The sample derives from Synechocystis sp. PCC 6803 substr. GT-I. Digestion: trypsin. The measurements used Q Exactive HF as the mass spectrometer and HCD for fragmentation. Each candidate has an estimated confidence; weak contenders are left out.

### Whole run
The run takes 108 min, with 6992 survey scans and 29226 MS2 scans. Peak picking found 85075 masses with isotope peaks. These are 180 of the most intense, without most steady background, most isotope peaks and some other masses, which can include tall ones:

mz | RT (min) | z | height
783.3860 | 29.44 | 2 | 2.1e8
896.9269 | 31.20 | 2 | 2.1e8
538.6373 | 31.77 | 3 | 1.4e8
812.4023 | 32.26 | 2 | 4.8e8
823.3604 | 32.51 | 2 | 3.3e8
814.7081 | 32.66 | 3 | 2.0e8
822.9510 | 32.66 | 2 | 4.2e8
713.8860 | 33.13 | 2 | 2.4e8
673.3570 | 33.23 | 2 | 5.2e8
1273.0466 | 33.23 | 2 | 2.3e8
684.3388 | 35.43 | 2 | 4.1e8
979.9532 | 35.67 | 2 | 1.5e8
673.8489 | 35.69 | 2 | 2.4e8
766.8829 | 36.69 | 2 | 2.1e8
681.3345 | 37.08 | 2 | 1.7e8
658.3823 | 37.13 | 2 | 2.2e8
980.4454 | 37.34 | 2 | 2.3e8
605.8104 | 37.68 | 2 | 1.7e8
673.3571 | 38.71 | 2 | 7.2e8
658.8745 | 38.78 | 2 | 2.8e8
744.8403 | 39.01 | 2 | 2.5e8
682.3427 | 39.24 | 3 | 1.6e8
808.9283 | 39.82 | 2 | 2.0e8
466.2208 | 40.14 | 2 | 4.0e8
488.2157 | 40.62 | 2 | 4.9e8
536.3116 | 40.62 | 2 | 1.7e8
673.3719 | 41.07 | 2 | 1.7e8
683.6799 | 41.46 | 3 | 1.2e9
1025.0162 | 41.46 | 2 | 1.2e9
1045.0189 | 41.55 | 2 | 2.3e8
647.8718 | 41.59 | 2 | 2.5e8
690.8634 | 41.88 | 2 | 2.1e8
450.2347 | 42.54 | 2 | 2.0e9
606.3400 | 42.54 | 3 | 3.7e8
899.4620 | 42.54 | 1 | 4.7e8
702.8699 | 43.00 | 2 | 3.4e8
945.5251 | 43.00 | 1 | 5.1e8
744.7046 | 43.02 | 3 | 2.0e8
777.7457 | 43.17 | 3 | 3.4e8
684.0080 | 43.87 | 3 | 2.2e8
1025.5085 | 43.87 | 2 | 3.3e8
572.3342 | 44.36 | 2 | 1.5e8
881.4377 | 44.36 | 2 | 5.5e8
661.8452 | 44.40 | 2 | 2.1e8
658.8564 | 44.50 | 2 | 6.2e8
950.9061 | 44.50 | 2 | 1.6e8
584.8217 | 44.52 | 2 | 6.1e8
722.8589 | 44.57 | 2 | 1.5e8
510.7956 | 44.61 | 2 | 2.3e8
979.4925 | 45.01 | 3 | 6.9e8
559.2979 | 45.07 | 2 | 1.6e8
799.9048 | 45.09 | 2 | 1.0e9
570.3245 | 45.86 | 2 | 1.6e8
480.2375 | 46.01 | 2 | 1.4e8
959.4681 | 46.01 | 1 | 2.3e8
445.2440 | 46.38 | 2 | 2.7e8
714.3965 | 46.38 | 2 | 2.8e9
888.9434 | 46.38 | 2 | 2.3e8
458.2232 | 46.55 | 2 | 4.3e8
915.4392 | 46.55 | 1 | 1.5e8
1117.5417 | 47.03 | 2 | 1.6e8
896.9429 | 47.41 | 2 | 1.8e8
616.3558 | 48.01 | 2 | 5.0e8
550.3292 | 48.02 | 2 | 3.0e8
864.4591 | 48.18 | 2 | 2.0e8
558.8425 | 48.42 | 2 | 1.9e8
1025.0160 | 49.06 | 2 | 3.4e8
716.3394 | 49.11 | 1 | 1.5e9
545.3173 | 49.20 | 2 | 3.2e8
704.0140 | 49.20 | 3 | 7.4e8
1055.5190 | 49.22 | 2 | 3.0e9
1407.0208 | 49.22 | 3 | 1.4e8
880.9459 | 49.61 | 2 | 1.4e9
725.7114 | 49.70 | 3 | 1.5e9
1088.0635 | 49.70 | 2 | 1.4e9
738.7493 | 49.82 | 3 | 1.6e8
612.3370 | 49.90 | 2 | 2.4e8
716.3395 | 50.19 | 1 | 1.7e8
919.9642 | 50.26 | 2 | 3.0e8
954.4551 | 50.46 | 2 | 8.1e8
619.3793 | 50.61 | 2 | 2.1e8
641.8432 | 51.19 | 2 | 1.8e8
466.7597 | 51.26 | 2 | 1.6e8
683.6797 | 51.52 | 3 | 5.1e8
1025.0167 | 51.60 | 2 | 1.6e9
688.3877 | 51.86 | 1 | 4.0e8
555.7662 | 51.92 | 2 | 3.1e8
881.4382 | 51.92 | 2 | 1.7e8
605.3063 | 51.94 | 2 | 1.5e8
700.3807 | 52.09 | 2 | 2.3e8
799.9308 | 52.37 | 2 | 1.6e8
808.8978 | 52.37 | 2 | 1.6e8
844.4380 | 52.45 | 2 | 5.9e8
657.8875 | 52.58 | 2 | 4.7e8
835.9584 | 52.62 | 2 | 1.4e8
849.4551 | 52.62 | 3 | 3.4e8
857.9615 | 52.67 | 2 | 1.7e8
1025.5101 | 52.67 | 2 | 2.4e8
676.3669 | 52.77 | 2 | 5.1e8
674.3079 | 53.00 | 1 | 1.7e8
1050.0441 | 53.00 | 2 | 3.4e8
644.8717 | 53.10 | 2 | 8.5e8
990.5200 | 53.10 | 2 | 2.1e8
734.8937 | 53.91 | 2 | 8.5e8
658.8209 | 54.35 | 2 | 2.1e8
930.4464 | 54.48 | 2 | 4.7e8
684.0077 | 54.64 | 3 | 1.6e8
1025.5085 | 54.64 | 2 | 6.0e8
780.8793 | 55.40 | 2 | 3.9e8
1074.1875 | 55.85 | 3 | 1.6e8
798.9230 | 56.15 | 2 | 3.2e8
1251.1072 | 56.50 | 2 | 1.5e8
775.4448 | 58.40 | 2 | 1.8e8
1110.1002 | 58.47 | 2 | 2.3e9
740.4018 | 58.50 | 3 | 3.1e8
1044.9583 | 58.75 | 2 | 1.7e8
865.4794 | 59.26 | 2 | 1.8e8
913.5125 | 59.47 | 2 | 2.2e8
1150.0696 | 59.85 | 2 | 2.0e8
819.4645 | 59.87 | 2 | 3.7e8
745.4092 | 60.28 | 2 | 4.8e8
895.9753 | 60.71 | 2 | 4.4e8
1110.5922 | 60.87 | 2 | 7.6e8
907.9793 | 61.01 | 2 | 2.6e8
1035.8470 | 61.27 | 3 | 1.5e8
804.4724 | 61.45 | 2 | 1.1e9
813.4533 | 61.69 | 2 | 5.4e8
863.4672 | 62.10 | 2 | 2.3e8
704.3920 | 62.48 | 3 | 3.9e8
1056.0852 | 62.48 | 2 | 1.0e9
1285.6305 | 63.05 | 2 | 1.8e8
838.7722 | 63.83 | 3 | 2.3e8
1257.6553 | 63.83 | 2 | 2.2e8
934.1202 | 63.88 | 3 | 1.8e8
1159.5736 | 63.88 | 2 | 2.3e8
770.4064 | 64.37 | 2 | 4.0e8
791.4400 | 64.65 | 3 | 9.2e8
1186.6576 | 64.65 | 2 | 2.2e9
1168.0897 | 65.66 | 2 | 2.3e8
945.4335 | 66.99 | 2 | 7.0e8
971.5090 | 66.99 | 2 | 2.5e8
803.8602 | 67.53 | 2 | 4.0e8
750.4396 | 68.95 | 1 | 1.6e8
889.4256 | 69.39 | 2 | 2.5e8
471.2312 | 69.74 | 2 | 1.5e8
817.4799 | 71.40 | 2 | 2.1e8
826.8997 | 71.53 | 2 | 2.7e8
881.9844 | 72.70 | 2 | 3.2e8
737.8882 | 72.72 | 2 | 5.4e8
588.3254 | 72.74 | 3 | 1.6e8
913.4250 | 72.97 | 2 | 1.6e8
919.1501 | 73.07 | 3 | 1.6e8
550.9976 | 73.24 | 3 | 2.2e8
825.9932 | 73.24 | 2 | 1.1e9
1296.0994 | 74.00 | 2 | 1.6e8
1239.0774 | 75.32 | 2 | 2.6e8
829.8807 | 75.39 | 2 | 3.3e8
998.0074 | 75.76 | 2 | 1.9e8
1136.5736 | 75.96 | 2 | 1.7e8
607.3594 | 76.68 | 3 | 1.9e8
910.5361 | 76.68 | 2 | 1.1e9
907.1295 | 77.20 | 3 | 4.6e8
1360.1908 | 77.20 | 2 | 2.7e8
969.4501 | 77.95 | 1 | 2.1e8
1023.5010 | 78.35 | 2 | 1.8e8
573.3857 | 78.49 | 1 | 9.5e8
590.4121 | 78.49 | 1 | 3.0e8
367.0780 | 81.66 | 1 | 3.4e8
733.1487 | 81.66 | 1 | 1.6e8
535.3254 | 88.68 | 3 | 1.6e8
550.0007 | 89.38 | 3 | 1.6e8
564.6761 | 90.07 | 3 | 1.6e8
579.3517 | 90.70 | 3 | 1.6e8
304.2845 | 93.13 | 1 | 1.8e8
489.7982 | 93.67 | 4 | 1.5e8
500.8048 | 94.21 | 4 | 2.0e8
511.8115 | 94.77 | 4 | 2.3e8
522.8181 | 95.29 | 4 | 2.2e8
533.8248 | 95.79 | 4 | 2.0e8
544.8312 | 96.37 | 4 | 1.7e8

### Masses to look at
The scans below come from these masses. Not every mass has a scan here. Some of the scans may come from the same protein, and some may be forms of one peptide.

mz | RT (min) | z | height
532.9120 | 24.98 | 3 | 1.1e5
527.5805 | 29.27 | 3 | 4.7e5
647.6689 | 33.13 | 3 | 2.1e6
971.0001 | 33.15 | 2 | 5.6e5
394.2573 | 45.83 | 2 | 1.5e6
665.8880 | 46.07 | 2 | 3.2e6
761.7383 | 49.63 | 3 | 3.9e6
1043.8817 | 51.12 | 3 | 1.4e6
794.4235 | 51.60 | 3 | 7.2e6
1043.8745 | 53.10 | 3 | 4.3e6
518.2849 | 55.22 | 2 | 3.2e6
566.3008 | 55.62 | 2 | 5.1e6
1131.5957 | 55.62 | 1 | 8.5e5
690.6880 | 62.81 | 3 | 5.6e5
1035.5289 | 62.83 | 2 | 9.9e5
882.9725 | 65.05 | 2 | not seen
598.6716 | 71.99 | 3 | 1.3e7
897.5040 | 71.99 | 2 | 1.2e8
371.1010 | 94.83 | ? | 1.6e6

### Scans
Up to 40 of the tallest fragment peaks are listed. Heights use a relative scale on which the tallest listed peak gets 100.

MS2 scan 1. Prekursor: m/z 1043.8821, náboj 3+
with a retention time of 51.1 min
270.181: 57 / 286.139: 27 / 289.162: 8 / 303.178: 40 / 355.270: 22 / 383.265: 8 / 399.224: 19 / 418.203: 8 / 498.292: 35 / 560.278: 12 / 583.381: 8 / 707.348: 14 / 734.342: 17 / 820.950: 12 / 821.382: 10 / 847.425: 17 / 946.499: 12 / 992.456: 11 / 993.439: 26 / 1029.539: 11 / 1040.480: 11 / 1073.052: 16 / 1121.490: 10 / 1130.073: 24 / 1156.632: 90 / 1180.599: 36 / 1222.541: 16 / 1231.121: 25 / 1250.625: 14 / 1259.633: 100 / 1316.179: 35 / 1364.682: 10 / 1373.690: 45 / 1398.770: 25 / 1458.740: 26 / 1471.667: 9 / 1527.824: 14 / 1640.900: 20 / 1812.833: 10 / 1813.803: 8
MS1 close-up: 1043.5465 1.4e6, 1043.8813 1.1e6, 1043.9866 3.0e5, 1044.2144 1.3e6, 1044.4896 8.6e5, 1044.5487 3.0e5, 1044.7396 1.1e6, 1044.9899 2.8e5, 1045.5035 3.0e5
Fragment assignments:
1259.633 y25^2
1156.632 y11
270.181 b3
1373.690 y27^2
1180.599 y23^2
498.292 b5
1316.179 y26^2
286.139 GID internal
1458.740 y29^2
1398.770 y14
1231.121 y24^2
1130.073 y22^2
355.270 a4
1640.900 y16
399.224 IGID internal
734.342 y7
847.425 y8
1073.052 y21^2
1527.824 y15
1250.625 y25-H2O^2
946.499 y9
820.950 y16^2
1029.539 y20^2
1364.682 y27-H2O^2
383.265 b4
289.162 y3
418.203 y4
ID: VIGIDLGTTNSC[+57.0215]ASVLEGGKPIVITNTEGGR isolated at M+1
Assignment confidence: confident
Protein: Chaperone protein dnaK1 (dnaK1, Q55154)

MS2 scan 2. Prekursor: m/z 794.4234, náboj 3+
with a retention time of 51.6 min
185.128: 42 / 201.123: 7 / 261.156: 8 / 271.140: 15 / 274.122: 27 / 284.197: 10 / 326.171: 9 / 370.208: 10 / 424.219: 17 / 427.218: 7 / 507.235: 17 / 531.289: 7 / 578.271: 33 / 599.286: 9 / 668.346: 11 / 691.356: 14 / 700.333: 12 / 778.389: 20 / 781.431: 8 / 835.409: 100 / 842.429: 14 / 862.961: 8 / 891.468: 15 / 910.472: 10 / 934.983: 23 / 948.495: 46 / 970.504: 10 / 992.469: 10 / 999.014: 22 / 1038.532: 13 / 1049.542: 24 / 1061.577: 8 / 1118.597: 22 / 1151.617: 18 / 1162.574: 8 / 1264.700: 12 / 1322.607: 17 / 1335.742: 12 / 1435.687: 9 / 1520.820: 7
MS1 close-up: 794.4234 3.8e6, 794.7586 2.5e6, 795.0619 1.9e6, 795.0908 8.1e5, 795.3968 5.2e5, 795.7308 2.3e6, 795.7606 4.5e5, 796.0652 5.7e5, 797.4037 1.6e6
Fragment assignments:
185.128 b2
1049.542 y21^2
934.983 y18^2
999.014 y20^2
1151.617 y10
891.468 y17^2
1038.532 y9
1335.742 y12
1264.700 y11
668.346 y6
370.208 GQAL internal
284.197 b3
910.472 y8
970.504 y19^2
781.431 y7
862.961 y16^2
201.123 y2-NH3
531.289 y5
1520.820 y14
ID: IAVTGASGGFGQALLQELHQQGAK
Assignment confidence: confident
Protein: Monoglucosyldiacylglycerol epimerase (MgdE, P74167)
Apparently also in the isolation window: IC[+57.0215]PVETPEGPNAGLIGSLATC[+57.0215]AR, charge 3, m/z 795.06; its peaks: b2 274.122, y4 507.235, y5 578.271, b5 599.286, y6 691.356, b6 700.333, y7 778.389, y8 835.409, y9 948.495, y10 1061.577, y11 1118.597, b13 1322.607, b14 1435.687

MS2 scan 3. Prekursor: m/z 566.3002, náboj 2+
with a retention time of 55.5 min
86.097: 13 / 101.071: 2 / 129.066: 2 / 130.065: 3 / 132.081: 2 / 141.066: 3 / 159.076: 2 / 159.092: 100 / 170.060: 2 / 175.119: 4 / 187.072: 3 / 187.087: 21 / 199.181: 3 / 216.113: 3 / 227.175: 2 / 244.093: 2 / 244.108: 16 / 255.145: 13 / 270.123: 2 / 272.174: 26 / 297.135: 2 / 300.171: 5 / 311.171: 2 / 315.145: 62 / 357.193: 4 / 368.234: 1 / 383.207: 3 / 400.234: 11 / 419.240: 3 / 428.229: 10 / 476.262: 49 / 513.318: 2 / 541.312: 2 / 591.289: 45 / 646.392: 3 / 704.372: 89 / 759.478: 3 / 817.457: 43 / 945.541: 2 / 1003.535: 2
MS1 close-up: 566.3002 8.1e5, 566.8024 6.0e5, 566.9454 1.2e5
Fragment assignments:
159.092 imm(W)
704.372 y6
315.145 b3
476.262 y4
591.289 y5
817.457 y7
272.174 y2
244.108 GW internal
86.097 imm(L/I)
255.145 y2-NH3
400.234 a4
428.229 b4
300.171 WI internal
175.119 y1
357.193 GWI internal
419.240 y3
216.113 GW-CO internal
199.181 IL-CO internal
129.066 b2
1003.535 y8
227.175 IL internal
513.318 a5
101.071 a2
297.135 b3-H2O
541.312 b5
ID: AGWILDGFPR
Assignment confidence: confident
Protein: Adenylate kinase 1 (adk1, P73302)

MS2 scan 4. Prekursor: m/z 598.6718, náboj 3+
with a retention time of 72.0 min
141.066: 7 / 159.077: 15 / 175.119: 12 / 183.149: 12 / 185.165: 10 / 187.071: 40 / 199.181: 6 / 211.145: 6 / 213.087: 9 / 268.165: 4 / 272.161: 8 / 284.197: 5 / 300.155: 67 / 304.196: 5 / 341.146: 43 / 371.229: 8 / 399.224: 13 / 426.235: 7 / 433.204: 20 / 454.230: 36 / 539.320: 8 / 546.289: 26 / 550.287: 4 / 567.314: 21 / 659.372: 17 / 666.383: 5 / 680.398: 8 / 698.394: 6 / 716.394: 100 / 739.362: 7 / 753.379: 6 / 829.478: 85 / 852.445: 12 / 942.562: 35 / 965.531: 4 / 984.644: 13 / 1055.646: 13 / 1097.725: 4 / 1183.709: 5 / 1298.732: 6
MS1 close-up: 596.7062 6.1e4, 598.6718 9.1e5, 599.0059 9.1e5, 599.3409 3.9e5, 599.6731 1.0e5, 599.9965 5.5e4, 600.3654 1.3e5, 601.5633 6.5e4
Fragment assignments:
716.394 y6
829.478 y7
300.155 b3
341.146 PDQ internal
187.071 b2
454.230 PDQL internal
942.562 y8
546.289 y4
567.314 PDQLI internal
433.204 y3
659.372 y5
159.077 a2
1055.646 y9
399.224 b4
175.119 y1
852.445 b8
213.087 PD internal
371.229 a4
680.398 PDQLIL internal
272.161 a3
739.362 b7
698.394 y12^2
1298.732 y11
1183.709 y10
284.197 ILG internal
965.531 b9
ID: GELVPDQLILGLIEER
Assignment confidence: confident
Protein: Adenylate kinase 1 (adk1, P73302)

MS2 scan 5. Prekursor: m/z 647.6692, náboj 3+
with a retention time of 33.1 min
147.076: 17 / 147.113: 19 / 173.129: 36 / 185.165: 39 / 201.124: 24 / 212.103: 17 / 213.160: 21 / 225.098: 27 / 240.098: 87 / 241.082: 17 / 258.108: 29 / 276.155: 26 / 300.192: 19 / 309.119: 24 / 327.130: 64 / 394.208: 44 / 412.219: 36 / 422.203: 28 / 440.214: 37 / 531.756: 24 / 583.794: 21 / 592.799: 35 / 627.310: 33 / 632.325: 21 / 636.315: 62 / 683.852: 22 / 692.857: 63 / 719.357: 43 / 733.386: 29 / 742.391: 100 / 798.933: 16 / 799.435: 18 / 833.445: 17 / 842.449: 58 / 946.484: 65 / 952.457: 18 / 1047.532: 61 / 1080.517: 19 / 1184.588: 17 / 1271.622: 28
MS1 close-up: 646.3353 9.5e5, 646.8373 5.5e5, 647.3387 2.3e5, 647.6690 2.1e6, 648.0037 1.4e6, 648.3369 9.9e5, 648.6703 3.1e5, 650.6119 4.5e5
Fragment assignments:
742.391 y15^2
240.098 b2-H2O
946.484 y10
327.130 b3-H2O
692.857 y14^2
636.315 y13^2
1047.532 y11
842.449 y17^2
719.357 y7
185.165 IV-CO internal
440.214 b4-H2O
173.129 SI-CO internal
592.799 y12^2
627.310 y13-H2O^2
258.108 b2
733.386 y15-H2O^2
1271.622 y13
225.098 SH internal
276.155 y2
201.124 SI internal
683.852 b14^2
583.794 y12-H2O^2
213.160 IV internal
632.325 y6
300.192 SIV internal
147.113 y1
799.435 y16^2 13C
833.445 y17-H2O^2
241.082 b2-NH3
1184.588 y12
798.933 y16^2
ID: EQSIVISHTGGLSGGEIEK
Assignment confidence: confident
Protein: Chaperone protein dnaK1 (dnaK1, Q55154)

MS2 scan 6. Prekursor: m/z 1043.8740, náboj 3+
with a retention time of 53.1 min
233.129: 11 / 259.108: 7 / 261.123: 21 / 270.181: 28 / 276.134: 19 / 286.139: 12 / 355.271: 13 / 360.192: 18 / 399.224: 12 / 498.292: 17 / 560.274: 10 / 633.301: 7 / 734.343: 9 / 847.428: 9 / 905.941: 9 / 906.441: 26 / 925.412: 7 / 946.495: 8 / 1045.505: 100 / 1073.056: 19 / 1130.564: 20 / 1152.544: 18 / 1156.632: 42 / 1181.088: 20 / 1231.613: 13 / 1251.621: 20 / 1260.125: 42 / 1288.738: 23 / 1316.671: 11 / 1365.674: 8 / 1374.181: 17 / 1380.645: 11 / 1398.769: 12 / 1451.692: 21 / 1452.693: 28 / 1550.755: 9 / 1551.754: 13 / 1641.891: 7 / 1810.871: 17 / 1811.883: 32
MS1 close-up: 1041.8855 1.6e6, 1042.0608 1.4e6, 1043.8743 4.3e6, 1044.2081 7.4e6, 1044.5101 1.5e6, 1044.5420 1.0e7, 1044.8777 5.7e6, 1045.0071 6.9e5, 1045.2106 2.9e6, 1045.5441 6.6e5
Fragment assignments:
1260.125 y25^2
1156.632 y11
270.181 b3
1130.564 y22^2
1251.621 y25-NH3^2
1181.088 y23^2
1073.056 y21^2
1374.181 y27^2
498.292 b5
1231.613 y24^2
286.139 GID internal
399.224 IGID internal
1398.769 y14
1316.671 y26^2
734.343 y7
847.428 y8
946.495 y9
1365.674 y27-NH3^2
633.301 y6
ID: VIGIDLGTTN[+0.9840]SC[+57.0215]ASVLEGGKPIVITNTEGGR
Assignment confidence: probable
Protein: Chaperone protein dnaK1 (dnaK1, Q55154)

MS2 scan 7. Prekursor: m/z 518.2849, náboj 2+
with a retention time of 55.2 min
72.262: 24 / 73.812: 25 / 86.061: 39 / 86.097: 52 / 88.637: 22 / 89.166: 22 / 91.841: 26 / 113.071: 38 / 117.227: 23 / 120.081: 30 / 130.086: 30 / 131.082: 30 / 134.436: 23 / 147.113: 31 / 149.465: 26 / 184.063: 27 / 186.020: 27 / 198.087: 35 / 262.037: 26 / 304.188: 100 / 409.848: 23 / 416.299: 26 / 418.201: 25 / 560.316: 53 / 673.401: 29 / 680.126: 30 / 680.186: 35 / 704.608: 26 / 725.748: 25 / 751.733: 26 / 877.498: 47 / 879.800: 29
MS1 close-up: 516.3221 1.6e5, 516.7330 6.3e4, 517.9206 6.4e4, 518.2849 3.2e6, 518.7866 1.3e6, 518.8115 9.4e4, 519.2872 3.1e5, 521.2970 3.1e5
Fragment assignments:
560.316 y4
86.097 imm(L/I)
877.498 y7
198.087 b3-H2O
147.113 y1
120.081 imm(F)
130.086 y1-NH3
131.082 a2
673.401 y5
ID: GTGFLNWLK
Assignment confidence: confident
Protein: Slr1800 protein (slr1800, P72814)

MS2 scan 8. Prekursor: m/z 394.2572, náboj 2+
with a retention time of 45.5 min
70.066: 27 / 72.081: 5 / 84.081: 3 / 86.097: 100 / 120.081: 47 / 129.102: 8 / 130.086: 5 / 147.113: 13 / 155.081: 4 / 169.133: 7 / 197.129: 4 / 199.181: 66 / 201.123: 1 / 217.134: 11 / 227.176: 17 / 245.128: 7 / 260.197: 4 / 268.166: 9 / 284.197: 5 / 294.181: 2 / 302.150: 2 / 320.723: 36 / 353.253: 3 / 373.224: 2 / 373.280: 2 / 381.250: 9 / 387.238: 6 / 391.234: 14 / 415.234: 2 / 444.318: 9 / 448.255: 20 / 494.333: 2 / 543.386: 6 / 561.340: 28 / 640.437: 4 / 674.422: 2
Fragment assignments:
86.097 imm(L/I)
199.181 a2
120.081 imm(F)
561.340 y5
70.066 imm(P)
448.255 y4
227.176 b2
391.234 y3
147.113 y1
381.250 ILGP internal
268.166 LGP internal
129.102 y1-H2O
130.086 y1-NH3
284.197 ILG internal
155.081 GP internal
84.081 imm(K-NH3)
302.150 GPF internal
674.422 y6
294.181 y2
373.224 y3-H2O
494.333 b5
ID: LILGPFK
Assignment confidence: confident
Protein: Monoglucosyldiacylglycerol epimerase (MgdE, P74167)
Apparently also in the isolation window: FPVALIK, charge 2, m/z 394.26; its peaks: b2 245.128, y2 260.197, y3 373.280, b4 415.234, y4 444.318, y5 543.386, y6 640.437

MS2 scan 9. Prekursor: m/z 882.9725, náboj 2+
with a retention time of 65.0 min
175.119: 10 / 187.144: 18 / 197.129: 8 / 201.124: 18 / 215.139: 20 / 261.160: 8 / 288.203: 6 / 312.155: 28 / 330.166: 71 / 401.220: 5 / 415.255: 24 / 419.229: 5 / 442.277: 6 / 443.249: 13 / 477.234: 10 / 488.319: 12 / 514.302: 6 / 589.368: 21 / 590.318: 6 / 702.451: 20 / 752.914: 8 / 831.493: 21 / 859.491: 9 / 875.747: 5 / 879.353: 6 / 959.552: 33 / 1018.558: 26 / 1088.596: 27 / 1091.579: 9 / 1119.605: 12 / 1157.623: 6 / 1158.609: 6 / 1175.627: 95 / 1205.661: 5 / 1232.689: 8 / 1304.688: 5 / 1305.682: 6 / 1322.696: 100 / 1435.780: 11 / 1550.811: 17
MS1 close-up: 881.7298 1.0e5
Fragment assignments:
1322.696 y11
1175.627 y10
330.166 b3
959.552 y8
312.155 b3-H2O
1088.596 y9
415.255 a4
589.368 y5
831.493 y7
215.139 b2
702.451 y6
201.124 SL internal
187.144 a2
1550.811 y13
443.249 b4
488.319 y4
1435.780 y12
175.119 y1
477.234 TDIF internal
197.129 b2-H2O
261.160 IF internal
288.203 y2
1158.609 y10-NH3
590.318 b5
1305.682 y11-H2O 13C
1157.623 y10-H2O
1304.688 y11-H2O
ID: LTDIFSEQEITSLLR
Assignment confidence: confident
Protein: Slr1959 protein (slr1959, P74097)

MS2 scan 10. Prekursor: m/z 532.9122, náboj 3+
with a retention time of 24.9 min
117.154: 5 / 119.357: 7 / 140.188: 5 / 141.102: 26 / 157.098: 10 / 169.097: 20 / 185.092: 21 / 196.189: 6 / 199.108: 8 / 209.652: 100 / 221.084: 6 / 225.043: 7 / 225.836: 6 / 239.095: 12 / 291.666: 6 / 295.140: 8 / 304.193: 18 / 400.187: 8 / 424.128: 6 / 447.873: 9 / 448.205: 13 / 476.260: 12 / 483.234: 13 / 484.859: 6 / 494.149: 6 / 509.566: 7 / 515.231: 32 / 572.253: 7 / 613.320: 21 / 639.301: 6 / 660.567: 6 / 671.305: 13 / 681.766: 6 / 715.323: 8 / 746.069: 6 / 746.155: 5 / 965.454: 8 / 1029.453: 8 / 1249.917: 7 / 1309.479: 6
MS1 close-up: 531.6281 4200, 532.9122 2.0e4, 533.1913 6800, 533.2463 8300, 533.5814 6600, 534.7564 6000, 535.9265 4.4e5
Fragment assignments:
515.231 y9^2
141.102 a2
613.320 y5
169.097 b2
671.305 y12^2
483.234 y9-CH4SO^2
448.205 y12^3 13C
476.260 y4
447.873 y12^3
965.454 y9-CH4SO
1029.453 y9
572.253 y10^2
639.301 y12-CH4SO^2
ID: APSPTNPGM[+15.9949]DHPFGR
Assignment confidence: probable
Protein: Methyl-accepting chemotaxis protein (mcpA, P73008)

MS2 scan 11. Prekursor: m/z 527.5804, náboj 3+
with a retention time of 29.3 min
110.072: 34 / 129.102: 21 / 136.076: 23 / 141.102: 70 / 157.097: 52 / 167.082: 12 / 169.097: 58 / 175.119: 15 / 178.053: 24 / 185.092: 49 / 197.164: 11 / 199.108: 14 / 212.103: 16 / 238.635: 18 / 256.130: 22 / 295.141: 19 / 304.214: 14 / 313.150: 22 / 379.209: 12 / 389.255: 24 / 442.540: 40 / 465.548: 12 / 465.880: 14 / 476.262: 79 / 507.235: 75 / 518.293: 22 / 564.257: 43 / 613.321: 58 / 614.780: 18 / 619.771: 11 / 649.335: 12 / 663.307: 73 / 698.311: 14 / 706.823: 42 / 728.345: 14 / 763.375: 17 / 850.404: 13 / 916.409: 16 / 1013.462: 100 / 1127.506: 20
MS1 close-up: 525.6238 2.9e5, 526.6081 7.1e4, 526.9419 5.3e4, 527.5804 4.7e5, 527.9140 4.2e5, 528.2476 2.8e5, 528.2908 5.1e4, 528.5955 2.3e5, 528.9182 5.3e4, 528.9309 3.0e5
Compared with scan 10, this peptide measures about 16.00 Da lighter. The peaks in common include that scan's b2, y4 and y5. Moved by the same mass, divided by the ion's charge: that scan's y9 to 1013.462, y9^2 to 507.235, y10^2 to 564.257, y12^2 to 663.307, y12^3 to 442.540.
Fragment assignments:
1013.462 y9
476.262 y4
507.235 y9^2
663.307 y12^2
141.102 a2
169.097 b2
613.321 y5
157.097 PS-CO internal
185.092 PS internal
564.257 y10^2
706.823 y13^2
442.540 y12^3
110.072 imm(H)
256.130 b3
313.150 PTN internal
1127.506 y10
295.141 PTN-H2O internal
238.635 y4^2
614.780 y11^2
212.103 NP internal
916.409 y8
175.119 y1
728.345 y6
199.108 PT internal
698.311 y13-NH3^2
379.209 y3
167.082 PS-H2O internal
ID: APSPTNPGMDHPFGR
Assignment confidence: confident
Protein: Methyl-accepting chemotaxis protein (mcpA, P73008)

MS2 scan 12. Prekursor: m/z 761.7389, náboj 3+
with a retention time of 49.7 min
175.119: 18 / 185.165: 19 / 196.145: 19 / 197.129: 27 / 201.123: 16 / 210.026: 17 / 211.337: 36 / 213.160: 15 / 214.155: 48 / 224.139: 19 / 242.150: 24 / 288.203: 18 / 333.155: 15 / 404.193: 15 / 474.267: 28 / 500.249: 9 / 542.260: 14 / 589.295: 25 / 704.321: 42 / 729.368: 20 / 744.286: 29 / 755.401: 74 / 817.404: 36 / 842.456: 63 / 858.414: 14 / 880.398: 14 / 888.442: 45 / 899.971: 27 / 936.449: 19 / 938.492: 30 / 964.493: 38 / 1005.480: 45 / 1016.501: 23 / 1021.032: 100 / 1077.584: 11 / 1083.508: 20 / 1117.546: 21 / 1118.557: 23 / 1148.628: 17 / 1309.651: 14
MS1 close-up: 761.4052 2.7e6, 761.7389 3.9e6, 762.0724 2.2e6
Fragment assignments:
1021.032 y18^2
755.401 precursor-H2O^3
842.456 y15^2
214.155 a2
888.442 y8
704.321 y6
964.493 y17^2
817.404 y7
938.492 b8-NH3
474.267 y4
197.129 VP internal
899.971 y16^2
589.295 y5
242.150 b2
1118.557 y10 13C
1016.501 y9
1117.546 y10
224.139 b2-H2O
288.203 y2
175.119 y1
1148.628 b10-NH3
ID: QLLEDTRVPLTQALDDGEIR isolated at M+1
Assignment confidence: confident
Protein: Chaperone protein dnaK1 (dnaK1, Q55154)

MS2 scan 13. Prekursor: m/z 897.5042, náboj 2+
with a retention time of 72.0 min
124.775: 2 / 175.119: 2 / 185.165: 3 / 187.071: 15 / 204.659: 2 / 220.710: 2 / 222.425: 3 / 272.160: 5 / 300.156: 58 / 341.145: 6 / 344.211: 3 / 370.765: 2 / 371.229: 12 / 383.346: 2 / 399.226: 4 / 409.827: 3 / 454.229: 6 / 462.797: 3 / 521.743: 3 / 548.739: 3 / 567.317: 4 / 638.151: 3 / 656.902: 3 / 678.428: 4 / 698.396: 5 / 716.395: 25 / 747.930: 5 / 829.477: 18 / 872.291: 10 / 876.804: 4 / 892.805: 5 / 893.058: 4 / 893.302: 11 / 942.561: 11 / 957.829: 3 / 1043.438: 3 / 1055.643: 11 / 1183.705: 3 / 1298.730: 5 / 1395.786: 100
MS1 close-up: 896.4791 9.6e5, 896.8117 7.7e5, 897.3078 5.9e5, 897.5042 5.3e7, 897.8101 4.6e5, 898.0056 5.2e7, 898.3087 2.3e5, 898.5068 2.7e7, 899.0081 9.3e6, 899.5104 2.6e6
Same neutral mass as scan 4, at another charge and at about the same time. Recurring here: scan 4's y1, y6, y7, y8, y9, y10, y11 and y12^2.
Fragment assignments:
1395.786 y12
300.156 b3
716.395 y6
829.477 y7
187.071 b2
371.229 a4
1055.643 y9
942.561 y8
341.145 PDQ internal
454.229 PDQL internal
698.396 y12^2
272.160 a3
1298.730 y11
747.930 y13^2
567.317 PDQLI internal
399.226 b4
1183.705 y10
175.119 y1
ID: GELVPDQLILGLIEER
Assignment confidence: confident
Protein: Adenylate kinase 1 (adk1, P73302)

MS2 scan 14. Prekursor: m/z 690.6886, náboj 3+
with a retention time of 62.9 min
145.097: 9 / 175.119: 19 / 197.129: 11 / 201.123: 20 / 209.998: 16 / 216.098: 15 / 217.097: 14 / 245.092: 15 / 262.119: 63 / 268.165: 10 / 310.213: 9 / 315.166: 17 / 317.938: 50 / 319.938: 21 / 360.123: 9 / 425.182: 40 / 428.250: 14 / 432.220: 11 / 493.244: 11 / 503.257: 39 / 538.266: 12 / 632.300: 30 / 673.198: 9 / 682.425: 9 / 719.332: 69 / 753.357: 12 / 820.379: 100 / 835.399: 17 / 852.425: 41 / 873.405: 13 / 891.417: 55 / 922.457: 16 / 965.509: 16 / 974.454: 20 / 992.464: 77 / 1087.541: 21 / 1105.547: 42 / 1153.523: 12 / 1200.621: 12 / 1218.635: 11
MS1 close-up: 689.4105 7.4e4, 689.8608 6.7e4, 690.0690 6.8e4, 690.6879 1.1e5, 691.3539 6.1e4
Fragment assignments:
820.379 y7
992.464 y9
719.332 y6
262.119 b2
891.417 y8
1105.547 y10
852.425 b7
425.182 b3
503.257 y4
632.300 y5
1087.541 y10-H2O
974.454 y9-H2O
201.123 IS internal
175.119 y1
835.399 b7-NH3
315.166 SQV internal
965.509 b8
216.098 SQ internal
245.092 b2-NH3
428.250 ISQV internal
873.405 y8-H2O
1200.621 y11-H2O
538.266 b4
753.357 b6
432.220 y3
1218.635 y11
ID: FNYISQVILTATSEAQER
Assignment confidence: confident
Protein: Methyl-accepting chemotaxis protein (mcpA, P73008)

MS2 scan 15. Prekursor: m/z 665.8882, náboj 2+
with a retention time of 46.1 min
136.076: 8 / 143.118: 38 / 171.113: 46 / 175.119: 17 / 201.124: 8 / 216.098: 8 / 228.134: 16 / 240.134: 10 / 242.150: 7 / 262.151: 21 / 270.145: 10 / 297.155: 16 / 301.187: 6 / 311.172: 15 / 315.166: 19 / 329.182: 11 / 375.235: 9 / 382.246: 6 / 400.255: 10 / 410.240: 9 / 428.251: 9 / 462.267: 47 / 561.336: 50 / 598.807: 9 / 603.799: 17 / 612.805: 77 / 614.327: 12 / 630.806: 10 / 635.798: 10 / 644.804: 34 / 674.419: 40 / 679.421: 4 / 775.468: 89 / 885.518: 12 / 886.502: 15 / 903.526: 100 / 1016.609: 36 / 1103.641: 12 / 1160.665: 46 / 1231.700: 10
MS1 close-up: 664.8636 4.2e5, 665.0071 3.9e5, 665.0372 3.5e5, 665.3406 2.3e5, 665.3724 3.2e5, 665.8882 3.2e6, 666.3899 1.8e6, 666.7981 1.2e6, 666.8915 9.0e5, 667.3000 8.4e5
Fragment assignments:
903.526 y8
775.468 y7
561.336 y5
462.267 y4
171.113 b2
1160.665 y11
674.419 y6
143.118 a2
1016.609 y9
262.151 y2
315.166 b4
175.119 y1
297.155 b4-H2O
228.134 b3
311.172 SLQ-H2O internal
886.502 y8-NH3
885.518 y8-H2O
1103.641 y10
329.182 SLQ internal
400.255 a5
1231.700 y12
428.251 b5
375.235 y3
410.240 b5-H2O
216.098 AGS internal
201.124 SL internal
242.150 LQ internal
ID: VAGSLQTLVSISR
Assignment confidence: confident
Protein: Methyl-accepting chemotaxis protein (mcpA, P73008)

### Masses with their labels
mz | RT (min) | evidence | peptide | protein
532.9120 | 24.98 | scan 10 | APSPTNPGM[+15.9949]DHPFGR | mcpA
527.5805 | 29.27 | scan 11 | APSPTNPGMDHPFGR | mcpA
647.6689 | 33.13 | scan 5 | EQSIVISHTGGLSGGEIEK | dnaK1
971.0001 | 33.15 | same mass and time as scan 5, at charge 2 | EQSIVISHTGGLSGGEIEK | dnaK1
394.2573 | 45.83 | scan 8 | LILGPFK | MgdE
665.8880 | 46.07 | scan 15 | VAGSLQTLVSISR | mcpA
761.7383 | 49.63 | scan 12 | QLLEDTRVPLTQALDDGEIR isolated at M+1 | dnaK1
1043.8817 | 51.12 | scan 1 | VIGIDLGTTNSC[+57.0215]ASVLEGGKPIVITNTEGGR isolated at M+1 | dnaK1
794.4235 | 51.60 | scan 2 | IAVTGASGGFGQALLQELHQQGAK | MgdE
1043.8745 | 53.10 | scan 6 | VIGIDLGTTN[+0.9840]SC[+57.0215]ASVLEGGKPIVITNTEGGR | dnaK1
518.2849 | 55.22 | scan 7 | GTGFLNWLK | Slr1800 protein (P72814)
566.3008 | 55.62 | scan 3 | AGWILDGFPR | adk1
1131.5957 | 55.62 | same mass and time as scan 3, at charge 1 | AGWILDGFPR | adk1
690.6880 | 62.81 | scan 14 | FNYISQVILTATSEAQER | mcpA
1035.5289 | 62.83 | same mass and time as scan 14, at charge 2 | FNYISQVILTATSEAQER | mcpA
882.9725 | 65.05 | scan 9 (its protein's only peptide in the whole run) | LTDIFSEQEITSLLR | Slr1959 protein (P74097) (rests on one peptide)
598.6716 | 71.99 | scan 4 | GELVPDQLILGLIEER | adk1
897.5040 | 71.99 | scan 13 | GELVPDQLILGLIEER | adk1
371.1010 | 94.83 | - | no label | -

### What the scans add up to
- Scans 1, 5, 6 and 12: 3 peptides of Chaperone protein dnaK1 (dnaK1, Q55154). These scans cover residues 4-34, 305-324 and 491-509 of its 692 residues.
- Scans 2 and 8: 2 peptides of Monoglucosyldiacylglycerol epimerase (MgdE, P74167). These scans cover residues 185-208 and 345-351 of its 410 residues.
- Scans 3, 4 and 13: 2 peptides of Adenylate kinase 1 (adk1, P73302). These scans cover residues 60-75 and 83-92 of its 187 residues.
- Scans 10, 11, 14 and 15: 3 peptides of Methyl-accepting chemotaxis protein (mcpA, P73008). These scans cover residues 136-150, 512-529 and 843-855 of its 869 residues.